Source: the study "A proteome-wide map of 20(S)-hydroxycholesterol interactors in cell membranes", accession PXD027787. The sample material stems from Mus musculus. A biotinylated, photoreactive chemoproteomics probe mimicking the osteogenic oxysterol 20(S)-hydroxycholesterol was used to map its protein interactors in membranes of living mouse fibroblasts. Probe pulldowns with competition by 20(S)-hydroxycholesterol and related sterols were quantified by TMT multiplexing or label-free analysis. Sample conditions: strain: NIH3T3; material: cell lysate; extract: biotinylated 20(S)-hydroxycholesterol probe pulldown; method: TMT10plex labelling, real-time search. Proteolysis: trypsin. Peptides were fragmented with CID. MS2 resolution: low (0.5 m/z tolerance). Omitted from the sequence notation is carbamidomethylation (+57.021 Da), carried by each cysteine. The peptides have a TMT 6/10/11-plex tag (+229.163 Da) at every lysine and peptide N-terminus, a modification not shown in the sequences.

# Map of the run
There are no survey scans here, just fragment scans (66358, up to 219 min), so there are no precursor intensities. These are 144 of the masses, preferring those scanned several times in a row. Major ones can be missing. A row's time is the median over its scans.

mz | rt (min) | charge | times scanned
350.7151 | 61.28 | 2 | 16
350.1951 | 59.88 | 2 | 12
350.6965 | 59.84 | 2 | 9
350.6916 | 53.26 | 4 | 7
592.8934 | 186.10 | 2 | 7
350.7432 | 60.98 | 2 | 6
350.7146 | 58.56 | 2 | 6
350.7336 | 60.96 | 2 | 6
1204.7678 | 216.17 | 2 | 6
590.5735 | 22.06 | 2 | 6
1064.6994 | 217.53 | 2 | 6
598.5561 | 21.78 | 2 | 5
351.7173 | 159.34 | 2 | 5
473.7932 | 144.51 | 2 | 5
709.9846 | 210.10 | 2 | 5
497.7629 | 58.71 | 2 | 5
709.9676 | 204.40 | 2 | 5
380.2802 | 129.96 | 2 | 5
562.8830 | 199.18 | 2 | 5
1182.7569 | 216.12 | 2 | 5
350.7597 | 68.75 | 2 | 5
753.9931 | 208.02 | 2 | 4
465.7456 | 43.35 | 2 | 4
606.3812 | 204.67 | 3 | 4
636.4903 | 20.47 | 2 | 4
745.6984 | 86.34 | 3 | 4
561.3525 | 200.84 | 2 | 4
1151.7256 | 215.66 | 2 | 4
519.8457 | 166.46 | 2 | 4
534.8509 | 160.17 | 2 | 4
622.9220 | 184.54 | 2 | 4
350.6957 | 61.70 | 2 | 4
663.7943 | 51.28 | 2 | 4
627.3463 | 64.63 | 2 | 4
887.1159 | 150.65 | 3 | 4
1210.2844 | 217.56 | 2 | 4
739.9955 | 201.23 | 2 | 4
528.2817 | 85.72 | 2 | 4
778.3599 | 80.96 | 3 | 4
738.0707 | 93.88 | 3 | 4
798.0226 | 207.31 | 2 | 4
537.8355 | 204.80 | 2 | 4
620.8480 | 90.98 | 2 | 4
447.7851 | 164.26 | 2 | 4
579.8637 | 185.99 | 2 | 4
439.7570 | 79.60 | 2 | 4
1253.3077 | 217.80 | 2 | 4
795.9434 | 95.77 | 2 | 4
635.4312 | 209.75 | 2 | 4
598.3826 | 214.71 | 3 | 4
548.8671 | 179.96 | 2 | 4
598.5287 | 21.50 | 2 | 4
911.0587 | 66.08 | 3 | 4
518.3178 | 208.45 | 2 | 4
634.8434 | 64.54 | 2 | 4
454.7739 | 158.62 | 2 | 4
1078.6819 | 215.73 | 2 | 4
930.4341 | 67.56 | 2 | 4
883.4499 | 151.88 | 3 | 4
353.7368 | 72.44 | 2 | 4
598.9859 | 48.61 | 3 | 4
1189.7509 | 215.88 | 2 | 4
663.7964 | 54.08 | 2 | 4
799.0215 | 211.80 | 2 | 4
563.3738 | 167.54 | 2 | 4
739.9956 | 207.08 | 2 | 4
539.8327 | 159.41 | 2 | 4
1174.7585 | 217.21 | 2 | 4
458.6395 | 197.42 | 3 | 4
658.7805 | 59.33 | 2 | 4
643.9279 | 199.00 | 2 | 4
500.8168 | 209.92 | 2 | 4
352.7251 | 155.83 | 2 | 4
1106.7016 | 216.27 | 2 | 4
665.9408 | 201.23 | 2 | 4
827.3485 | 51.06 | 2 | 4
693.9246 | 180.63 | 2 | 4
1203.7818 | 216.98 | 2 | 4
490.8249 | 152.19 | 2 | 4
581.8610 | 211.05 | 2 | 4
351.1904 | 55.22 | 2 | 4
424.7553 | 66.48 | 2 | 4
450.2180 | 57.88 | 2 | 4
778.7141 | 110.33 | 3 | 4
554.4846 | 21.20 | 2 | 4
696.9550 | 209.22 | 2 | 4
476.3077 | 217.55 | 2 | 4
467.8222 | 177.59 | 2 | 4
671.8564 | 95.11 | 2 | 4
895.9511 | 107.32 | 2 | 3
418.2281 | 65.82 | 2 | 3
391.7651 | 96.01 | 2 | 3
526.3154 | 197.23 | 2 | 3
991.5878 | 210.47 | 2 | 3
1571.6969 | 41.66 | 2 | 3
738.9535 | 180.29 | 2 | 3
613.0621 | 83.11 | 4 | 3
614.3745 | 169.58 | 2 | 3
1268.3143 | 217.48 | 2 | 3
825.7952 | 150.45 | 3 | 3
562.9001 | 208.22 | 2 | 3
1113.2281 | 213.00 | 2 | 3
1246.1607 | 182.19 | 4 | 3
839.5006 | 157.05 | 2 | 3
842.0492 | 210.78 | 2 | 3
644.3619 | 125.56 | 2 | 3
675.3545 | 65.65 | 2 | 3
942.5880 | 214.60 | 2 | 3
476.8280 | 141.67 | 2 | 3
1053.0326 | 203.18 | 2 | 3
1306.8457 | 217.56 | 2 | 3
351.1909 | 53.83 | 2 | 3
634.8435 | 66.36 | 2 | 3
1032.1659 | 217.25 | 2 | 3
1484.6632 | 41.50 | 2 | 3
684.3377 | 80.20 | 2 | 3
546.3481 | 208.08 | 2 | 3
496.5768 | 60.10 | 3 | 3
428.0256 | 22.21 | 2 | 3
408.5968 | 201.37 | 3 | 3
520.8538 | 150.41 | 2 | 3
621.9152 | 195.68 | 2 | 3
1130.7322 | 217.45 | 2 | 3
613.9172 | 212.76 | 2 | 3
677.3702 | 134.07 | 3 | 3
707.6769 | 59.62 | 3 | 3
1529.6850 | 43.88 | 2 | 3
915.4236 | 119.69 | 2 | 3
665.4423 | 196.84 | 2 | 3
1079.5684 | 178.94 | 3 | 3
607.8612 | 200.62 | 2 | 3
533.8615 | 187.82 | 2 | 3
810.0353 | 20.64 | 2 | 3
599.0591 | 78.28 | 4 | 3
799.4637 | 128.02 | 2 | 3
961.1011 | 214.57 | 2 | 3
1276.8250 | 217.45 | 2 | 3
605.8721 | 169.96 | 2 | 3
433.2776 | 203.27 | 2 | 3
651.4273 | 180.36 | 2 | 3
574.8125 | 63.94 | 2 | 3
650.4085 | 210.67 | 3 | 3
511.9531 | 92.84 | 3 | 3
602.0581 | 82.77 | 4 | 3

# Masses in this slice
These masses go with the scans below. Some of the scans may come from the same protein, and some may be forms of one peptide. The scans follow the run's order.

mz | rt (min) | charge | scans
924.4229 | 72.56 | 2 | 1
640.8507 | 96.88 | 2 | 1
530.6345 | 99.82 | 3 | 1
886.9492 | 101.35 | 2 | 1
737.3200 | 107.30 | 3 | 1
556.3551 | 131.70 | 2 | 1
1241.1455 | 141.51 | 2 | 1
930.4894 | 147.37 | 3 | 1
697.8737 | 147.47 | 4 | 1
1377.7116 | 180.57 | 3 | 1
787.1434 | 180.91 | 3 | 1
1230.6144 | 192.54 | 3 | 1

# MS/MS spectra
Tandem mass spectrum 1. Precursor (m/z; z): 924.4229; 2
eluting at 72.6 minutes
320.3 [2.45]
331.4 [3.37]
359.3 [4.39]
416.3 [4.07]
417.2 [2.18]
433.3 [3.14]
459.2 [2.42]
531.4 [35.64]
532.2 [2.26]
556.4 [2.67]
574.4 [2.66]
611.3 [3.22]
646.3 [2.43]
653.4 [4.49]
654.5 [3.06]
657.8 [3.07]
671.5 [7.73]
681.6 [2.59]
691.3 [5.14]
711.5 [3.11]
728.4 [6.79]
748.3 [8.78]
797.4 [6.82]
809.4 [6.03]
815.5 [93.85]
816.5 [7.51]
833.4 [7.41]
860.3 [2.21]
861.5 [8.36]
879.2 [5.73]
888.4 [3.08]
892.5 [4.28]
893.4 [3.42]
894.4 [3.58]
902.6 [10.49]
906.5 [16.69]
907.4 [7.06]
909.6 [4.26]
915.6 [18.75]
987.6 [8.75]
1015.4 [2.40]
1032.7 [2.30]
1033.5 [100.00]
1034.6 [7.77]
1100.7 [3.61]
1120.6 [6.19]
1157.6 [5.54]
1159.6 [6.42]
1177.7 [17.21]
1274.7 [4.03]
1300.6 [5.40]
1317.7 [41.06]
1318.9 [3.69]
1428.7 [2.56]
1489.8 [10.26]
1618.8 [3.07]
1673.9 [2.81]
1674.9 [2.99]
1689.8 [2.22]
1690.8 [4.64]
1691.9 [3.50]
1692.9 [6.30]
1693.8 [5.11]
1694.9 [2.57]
Top hit: EGDCGLGDSGPPGTSGR (99%)
Explained peaks:
a1 331.4
b1 359.3
b2 416.3
b3 531.4
b3 isotope 532.2
y6-H2O 556.4
y6 574.4
y7-H2O 653.4
y7 671.5
b4 691.3
y8-NH3 711.5
y8 728.4
b5 748.3
y9-H2O 797.4
y9 815.5
y9 isotope 816.5
a6 833.4
b6 861.5
precursor-H2O^2 915.6
y11 987.6
b8-H2O 1015.4
b8 1033.5
b8 isotope 1034.6
y12 1100.7
b9 1120.6
y13 1157.6
b10-H2O 1159.6
b10 1177.7
b11 1274.7
y14-NH3 1300.6
y14 1317.7
b13 1428.7
y16 1489.8
b16 1673.9
b16 isotope 1674.9

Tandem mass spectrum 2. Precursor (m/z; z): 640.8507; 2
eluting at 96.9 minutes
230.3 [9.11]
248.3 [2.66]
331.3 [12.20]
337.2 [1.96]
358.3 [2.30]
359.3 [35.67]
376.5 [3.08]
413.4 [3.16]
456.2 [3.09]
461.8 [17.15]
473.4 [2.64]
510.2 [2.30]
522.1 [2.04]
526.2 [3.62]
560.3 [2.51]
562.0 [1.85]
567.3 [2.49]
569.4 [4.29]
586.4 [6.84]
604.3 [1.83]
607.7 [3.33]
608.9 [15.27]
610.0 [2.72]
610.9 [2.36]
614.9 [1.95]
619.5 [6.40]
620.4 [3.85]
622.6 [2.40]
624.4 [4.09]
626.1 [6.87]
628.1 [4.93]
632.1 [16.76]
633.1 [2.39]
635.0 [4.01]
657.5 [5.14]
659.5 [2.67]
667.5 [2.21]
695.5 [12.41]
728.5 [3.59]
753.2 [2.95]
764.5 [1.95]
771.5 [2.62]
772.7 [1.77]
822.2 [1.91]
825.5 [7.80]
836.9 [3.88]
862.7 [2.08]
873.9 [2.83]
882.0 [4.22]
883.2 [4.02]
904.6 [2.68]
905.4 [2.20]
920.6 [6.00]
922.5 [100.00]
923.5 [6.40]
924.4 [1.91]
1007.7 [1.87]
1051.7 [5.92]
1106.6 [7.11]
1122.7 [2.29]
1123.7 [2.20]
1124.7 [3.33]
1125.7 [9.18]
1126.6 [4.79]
Top hit: EPPAAPGAWR (99%)
Explained peaks:
a1 331.3
b1 359.3
y8^2 413.4
b2 456.2
y9^2 461.8
y5-NH3 569.4
y5 586.4
b4 624.4
precursor-H2O^2 632.1
y6 657.5
a5 667.5
b5 695.5
y7 728.5
y8 825.5
y9-H2O 904.6
b8 920.6
y9 922.5
y9 isotope 923.5
b9 1106.6

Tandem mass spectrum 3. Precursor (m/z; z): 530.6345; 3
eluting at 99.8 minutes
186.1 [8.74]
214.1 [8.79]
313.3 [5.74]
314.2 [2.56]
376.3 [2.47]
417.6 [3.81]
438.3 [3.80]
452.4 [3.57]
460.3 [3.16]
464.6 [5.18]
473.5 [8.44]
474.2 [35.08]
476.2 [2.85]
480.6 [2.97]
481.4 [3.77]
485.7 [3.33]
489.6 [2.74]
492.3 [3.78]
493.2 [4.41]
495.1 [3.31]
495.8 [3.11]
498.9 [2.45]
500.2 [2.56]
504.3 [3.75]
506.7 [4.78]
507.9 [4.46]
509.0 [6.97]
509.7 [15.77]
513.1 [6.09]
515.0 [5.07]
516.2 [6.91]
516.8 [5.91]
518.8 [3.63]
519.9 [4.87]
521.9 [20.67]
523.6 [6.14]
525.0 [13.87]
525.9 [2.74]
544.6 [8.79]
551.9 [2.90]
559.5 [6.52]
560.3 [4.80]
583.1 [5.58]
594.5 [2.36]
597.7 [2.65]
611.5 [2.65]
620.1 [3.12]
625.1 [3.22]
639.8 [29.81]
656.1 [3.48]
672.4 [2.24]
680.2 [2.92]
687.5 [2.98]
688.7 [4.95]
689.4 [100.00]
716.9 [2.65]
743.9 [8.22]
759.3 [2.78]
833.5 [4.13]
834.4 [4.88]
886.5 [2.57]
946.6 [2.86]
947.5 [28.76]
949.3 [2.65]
Top hit: ENVLMQSSILAR (50%)
Explained peaks:
y9^2 509.7
precursor-H2O^3 525.0

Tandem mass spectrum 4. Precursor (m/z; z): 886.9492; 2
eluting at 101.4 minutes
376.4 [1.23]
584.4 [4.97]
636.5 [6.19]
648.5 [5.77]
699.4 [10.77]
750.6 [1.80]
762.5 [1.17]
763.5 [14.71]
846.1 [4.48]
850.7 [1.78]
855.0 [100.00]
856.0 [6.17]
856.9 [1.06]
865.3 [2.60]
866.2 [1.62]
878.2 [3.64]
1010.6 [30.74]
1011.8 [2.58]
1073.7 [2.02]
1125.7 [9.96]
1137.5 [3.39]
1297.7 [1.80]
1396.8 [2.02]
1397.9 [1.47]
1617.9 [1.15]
Top hit: M[+15.9949]VGDDPYNPYK (99%)
Explained peaks:
y1 376.4
y3 636.5
b4 648.5
y4 750.6
b5 763.5
precursor-H2O^2 878.2
y6 1010.6
y6 isotope 1011.8
y7 1125.7
b8 1137.5
y9 1297.7
y10 1396.8

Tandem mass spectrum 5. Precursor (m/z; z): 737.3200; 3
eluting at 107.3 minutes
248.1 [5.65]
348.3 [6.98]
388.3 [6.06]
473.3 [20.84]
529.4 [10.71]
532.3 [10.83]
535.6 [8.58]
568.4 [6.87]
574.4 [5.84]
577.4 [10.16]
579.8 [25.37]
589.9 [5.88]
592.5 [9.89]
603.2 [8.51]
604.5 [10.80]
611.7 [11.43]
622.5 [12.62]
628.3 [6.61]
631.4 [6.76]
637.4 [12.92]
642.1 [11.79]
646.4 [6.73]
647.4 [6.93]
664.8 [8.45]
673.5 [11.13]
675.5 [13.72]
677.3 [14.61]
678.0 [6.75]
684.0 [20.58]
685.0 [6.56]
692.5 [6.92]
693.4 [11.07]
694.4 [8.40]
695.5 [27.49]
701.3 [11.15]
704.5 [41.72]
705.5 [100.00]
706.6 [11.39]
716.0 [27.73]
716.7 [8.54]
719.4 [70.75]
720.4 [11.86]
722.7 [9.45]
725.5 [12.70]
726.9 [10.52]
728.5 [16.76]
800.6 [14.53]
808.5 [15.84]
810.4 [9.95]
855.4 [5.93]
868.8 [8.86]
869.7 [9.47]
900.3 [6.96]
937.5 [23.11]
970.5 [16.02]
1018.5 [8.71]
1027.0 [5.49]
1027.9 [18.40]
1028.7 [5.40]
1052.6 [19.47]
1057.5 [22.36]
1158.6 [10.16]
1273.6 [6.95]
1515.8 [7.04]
Top hit: ASFCLEDTSCDYGYHR (99%)
Explained peaks:
b2 388.3
y8^2 529.4
y4 532.3
b8-H2O^2 568.4
b8^2 577.4
y9^2 579.8
y10-H2O^2 628.3
y10^2 or y15^3 637.4
y5 or b4 695.5
b5 808.5
y6 810.4
b13^2 868.8
b6 937.5
y7 970.5
b15^2 1018.5
b7 1052.6
y8 1057.5
y9 1158.6
y10 1273.6

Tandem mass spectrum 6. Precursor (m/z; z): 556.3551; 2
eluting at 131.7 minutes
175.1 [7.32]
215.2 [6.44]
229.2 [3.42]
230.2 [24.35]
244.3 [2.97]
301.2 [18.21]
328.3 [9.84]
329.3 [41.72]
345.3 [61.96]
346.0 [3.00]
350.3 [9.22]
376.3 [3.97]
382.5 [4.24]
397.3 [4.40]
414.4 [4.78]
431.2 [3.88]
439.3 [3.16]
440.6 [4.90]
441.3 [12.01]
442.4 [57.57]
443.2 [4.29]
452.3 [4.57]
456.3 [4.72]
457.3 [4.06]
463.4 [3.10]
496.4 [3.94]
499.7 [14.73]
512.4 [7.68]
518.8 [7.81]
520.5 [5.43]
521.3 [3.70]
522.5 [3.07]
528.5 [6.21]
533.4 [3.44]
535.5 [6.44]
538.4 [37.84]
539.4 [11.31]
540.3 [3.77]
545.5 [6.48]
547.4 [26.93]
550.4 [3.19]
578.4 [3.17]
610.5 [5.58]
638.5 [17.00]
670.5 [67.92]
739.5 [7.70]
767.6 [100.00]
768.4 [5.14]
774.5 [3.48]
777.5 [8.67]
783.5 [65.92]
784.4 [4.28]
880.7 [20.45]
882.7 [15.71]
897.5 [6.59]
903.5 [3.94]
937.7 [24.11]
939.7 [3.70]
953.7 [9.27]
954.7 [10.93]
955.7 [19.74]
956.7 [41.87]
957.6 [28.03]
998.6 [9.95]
Top hit: VLPVELGR (99%)
Explained peaks:
y1 175.1
y2-NH3 215.2
a1 301.2
y3-NH3 328.3
b1 329.3
y3 345.3
a2 414.4
b2 442.4
y4-H2O 456.3
b3 539.4
b3 isotope 540.3
precursor-H2O^2 547.4
a4 610.5
b4 638.5
y6 670.5
a5 739.5
b5 767.6
b5 isotope 768.4
y7 783.5
y7 isotope 784.4
b6 880.7
b7 937.7

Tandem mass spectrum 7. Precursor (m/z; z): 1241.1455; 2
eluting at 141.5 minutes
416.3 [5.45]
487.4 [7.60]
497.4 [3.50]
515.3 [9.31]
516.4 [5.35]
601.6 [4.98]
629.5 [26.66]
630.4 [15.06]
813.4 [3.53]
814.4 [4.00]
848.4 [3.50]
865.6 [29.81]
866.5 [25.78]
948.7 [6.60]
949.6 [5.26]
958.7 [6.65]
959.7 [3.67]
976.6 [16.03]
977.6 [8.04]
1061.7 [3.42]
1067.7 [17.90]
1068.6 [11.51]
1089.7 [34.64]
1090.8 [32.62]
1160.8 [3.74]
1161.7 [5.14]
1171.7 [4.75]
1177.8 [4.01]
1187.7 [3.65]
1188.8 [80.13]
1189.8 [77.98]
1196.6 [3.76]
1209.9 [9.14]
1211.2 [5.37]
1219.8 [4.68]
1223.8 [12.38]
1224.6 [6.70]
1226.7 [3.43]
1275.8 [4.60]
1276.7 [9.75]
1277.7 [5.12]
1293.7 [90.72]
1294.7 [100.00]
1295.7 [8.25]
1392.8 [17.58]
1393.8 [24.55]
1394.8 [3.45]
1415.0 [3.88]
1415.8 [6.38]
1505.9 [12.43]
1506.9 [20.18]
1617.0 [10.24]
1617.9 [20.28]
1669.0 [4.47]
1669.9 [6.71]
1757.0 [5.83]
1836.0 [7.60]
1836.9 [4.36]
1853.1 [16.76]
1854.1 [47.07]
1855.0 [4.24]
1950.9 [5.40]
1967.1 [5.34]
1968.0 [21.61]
Top hit: VSVNPSYLVPESDYTNNVVR (99%)
Explained peaks:
b2 416.3
b3-H2O 497.4
b3 515.3
b4 629.5
y7-NH3 848.4
y7 865.6
a7 948.7
b7-H2O 958.7
b7 976.6
b7 isotope 977.6
a8 1061.7
y9 1067.7
y9 isotope 1068.6
b8 1089.7
a9 1160.8
b9-NH3 1171.7
b9 1188.8
y10 1196.6
y11-H2O 1275.8
y11-NH3 1276.7
y11-NH3 isotope 1277.7
y11 1293.7
y12 1392.8
b11 1415.0
y13 1505.9
b13 1617.0
y14 1669.0
y16-NH3 1836.0
y16-NH3 isotope 1836.9
y16 1853.1

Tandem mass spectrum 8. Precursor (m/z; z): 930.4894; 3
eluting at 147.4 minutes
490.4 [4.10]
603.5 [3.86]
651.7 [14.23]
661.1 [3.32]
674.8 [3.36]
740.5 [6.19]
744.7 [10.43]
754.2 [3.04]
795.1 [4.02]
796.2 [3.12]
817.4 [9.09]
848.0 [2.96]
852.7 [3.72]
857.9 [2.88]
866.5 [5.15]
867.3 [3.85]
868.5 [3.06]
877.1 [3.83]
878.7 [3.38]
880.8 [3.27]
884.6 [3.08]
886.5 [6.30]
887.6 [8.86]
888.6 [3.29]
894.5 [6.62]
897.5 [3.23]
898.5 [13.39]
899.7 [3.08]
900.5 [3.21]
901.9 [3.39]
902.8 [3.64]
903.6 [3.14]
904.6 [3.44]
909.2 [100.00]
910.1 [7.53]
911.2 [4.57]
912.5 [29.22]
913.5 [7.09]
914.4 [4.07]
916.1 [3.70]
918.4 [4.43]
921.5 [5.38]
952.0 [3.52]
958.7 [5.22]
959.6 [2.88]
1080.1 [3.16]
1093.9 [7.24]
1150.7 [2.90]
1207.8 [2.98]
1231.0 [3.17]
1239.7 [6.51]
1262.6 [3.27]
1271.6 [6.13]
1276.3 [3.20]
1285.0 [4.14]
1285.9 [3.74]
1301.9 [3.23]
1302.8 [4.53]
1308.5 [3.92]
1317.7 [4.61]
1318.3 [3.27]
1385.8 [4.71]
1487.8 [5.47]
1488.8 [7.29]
Top hit: VISHYAGQ[+0.9840]DATDPFVAFHINK (50%)
Explained peaks:
y2 490.4
y3 603.5
y9^2 651.7
y4 740.5
b12^2 744.7
y12^2 795.1
y13^2 852.7
y5 887.6
y5 isotope 888.6
b6 900.5
b16^2 952.0
y6 958.7
y6 isotope 959.6
b19^2 1150.7
b20^2 1207.8
y9 1301.9
b12 1488.8

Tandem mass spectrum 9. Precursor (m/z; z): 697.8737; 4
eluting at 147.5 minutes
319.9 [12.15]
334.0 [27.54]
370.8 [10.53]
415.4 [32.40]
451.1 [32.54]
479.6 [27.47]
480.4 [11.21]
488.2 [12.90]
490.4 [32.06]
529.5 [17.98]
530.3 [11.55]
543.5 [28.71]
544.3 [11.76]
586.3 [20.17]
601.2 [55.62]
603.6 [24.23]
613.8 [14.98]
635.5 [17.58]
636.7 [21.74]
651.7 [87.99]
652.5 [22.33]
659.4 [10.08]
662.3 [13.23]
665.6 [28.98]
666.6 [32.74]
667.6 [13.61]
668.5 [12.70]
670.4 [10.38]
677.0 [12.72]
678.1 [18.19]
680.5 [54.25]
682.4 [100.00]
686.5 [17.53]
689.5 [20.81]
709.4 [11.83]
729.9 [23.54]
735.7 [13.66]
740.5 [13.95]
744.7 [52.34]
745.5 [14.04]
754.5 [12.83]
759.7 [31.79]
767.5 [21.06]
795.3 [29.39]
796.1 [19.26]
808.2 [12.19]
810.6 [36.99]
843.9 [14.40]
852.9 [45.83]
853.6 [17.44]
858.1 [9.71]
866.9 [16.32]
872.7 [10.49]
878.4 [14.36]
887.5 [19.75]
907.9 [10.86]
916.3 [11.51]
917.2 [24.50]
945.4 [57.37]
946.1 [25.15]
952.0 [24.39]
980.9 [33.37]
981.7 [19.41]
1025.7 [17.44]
Top hit: VISHYAGQDATDPFVAFHINK (99%)
Explained peaks:
b4^2 334.0
b5^2 415.4
b6^2 451.1
b7^2 479.6
y2 490.4
b3 529.5
b8^2 543.5
b9^2 601.2
y3 603.6
b10^2 636.7
y9^2 651.7
b4 666.6
b4 isotope 667.6
y10^2 709.4
y4 740.5
b12^2 744.7
y11^2 759.7
y12^2 795.3
y13^2 852.9
b14^2 866.9
y5 887.5
b15^2 916.3
y15^2 945.4
y16^2 980.9

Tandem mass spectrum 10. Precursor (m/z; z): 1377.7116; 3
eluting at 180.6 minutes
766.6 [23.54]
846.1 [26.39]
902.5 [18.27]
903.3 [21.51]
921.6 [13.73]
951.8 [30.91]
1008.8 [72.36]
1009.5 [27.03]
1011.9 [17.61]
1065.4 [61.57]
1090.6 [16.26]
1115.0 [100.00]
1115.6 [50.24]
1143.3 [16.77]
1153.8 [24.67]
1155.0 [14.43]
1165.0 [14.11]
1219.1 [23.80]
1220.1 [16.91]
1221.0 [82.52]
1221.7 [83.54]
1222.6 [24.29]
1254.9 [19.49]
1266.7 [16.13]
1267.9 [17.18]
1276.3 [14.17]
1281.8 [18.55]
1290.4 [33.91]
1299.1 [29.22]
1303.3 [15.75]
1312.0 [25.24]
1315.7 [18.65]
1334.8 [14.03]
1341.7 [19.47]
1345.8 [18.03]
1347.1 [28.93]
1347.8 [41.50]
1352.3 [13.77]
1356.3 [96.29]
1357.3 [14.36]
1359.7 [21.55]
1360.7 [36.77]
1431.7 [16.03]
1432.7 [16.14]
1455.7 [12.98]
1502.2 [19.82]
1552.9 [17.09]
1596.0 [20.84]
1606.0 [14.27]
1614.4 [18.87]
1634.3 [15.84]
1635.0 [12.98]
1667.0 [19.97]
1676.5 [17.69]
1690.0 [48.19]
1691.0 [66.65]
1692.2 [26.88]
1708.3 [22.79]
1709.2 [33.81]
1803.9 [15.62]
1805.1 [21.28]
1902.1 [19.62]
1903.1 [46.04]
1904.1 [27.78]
Top hit: NRPGYGTGYFQYGLPDLVPDPYYIQASTYVQK isolated at M+2 (90%)
Explained peaks:
y4 766.6
b14^2 902.5
b16^2 1008.8
b17^2 1065.4
b18^2 or y17^2 1115.0
y8 1153.8
y8 isotope 1155.0
b20^2 1221.0
y9 1266.7
b25^2 1552.9
y12 1690.0
b13 1691.0
b13 isotope 1692.2
b14 1803.9
y13 1805.1
y14 1902.1

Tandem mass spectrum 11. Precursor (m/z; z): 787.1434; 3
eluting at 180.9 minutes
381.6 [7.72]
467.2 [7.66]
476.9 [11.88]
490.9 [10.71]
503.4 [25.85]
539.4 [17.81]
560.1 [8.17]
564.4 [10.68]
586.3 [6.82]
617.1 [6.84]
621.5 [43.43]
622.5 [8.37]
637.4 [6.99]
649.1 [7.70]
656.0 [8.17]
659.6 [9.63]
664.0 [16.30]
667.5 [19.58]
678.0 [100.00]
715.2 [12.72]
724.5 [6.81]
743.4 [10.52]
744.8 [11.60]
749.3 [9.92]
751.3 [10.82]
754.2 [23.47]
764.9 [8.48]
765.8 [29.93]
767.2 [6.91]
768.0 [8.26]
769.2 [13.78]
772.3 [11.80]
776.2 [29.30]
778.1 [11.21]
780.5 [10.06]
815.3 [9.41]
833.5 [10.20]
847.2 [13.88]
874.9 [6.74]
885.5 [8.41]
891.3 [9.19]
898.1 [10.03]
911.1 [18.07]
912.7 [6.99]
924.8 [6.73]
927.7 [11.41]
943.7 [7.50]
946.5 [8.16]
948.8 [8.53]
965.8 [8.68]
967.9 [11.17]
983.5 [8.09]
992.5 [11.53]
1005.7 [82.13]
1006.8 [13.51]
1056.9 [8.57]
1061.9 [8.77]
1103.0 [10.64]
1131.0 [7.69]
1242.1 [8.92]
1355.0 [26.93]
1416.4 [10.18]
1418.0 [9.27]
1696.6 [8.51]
Top hit: KFVFFNIPQIQYK (99%)
Explained peaks:
b4^2 490.9
y6^2 503.4
y2 539.4
y7^2 560.1
b5^2 564.4
y8^2 617.1
b6^2 621.5
y3 667.5
b7^2 678.0
y4 780.5
b3 833.5
b10^2 847.2
b11^2 911.1
b12^2 992.5
y6 1005.7
y6 isotope 1006.8
b7 1355.0

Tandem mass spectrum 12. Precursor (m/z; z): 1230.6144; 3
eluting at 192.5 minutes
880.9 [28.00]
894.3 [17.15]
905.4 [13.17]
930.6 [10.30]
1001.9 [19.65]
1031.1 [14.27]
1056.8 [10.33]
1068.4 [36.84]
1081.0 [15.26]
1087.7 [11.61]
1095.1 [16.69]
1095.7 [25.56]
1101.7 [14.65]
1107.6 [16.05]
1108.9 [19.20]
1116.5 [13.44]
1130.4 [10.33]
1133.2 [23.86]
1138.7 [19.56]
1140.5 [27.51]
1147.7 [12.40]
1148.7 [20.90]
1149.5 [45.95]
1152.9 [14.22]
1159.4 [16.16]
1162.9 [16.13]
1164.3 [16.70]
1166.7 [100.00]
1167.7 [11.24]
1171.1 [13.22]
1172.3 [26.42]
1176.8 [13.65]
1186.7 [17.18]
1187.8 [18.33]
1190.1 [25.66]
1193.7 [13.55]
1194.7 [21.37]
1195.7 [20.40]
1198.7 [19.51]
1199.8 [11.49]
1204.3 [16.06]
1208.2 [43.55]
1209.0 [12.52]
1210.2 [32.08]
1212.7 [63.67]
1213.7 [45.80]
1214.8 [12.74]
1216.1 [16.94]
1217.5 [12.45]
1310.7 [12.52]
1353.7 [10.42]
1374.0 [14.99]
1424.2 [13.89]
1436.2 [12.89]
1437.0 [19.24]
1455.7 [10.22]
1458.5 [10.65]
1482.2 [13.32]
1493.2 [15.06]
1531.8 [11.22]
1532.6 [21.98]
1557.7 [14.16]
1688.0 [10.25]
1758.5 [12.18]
Top hit: LFQVSTLDAALSGNLSGVEGFTTQEDQEM[+15.9949]LSR isolated at M+1 (80%)
Explained peaks:
y7 894.3
b6 905.4
b18^2 1001.9
b20^2 1095.1
y20^2 1107.6
b8-NH3 1116.5
b22-H2O^2 1210.2
b26^2 1455.7
b13 1532.6
y13 1557.7

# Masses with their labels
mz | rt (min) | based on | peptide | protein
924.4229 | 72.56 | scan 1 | EGDCGLGDSGPPGTSGR | Cpd
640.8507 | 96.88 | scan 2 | EPPAAPGAWR | Lox
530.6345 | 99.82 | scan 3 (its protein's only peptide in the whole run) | ENVLMQSSILAR (uncertain) | Uncharacterized protein C3orf62 homolog (Q9D9C7), if the peptide is right (rests on one peptide)
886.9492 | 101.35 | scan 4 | M[+15.9949]VGDDPYNPYK | Lox
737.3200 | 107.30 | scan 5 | ASFCLEDTSCDYGYHR | Lox
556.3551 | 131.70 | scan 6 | VLPVELGR | Fads1
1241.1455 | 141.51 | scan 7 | VSVNPSYLVPESDYTNNVVR | Lox
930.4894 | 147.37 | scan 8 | VISHYAGQ[+0.9840]DATDPFVAFHINK (uncertain) | Fads1, if the peptide is right
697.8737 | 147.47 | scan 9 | VISHYAGQDATDPFVAFHINK | Fads1
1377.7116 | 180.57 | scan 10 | NRPGYGTGYFQYGLPDLVPDPYYIQASTYVQK isolated at M+2 | Lox
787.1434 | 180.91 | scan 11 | KFVFFNIPQIQYK | Mrps25
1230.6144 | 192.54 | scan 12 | LFQVSTLDAALSGNLSGVEGFTTQEDQEM[+15.9949]LSR isolated at M+1 (uncertain) | Mcm5, if the peptide is right

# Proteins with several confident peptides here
- Scans 2, 4, 5, 7 and 10: 5 peptides of Protein-lysine 6-oxidase (Lox, P28301). These scans cover residues 28-37, 160-170, 193-224, 315-330 and 372-391 of its 411 residues.
- Scans 6 and 9: 2 peptides of Acyl-CoA (8-3)-desaturase (Fads1, Q920L1). These scans cover residues 61-81 and 247-254 of its 447 residues. Scan 8 may belong here too.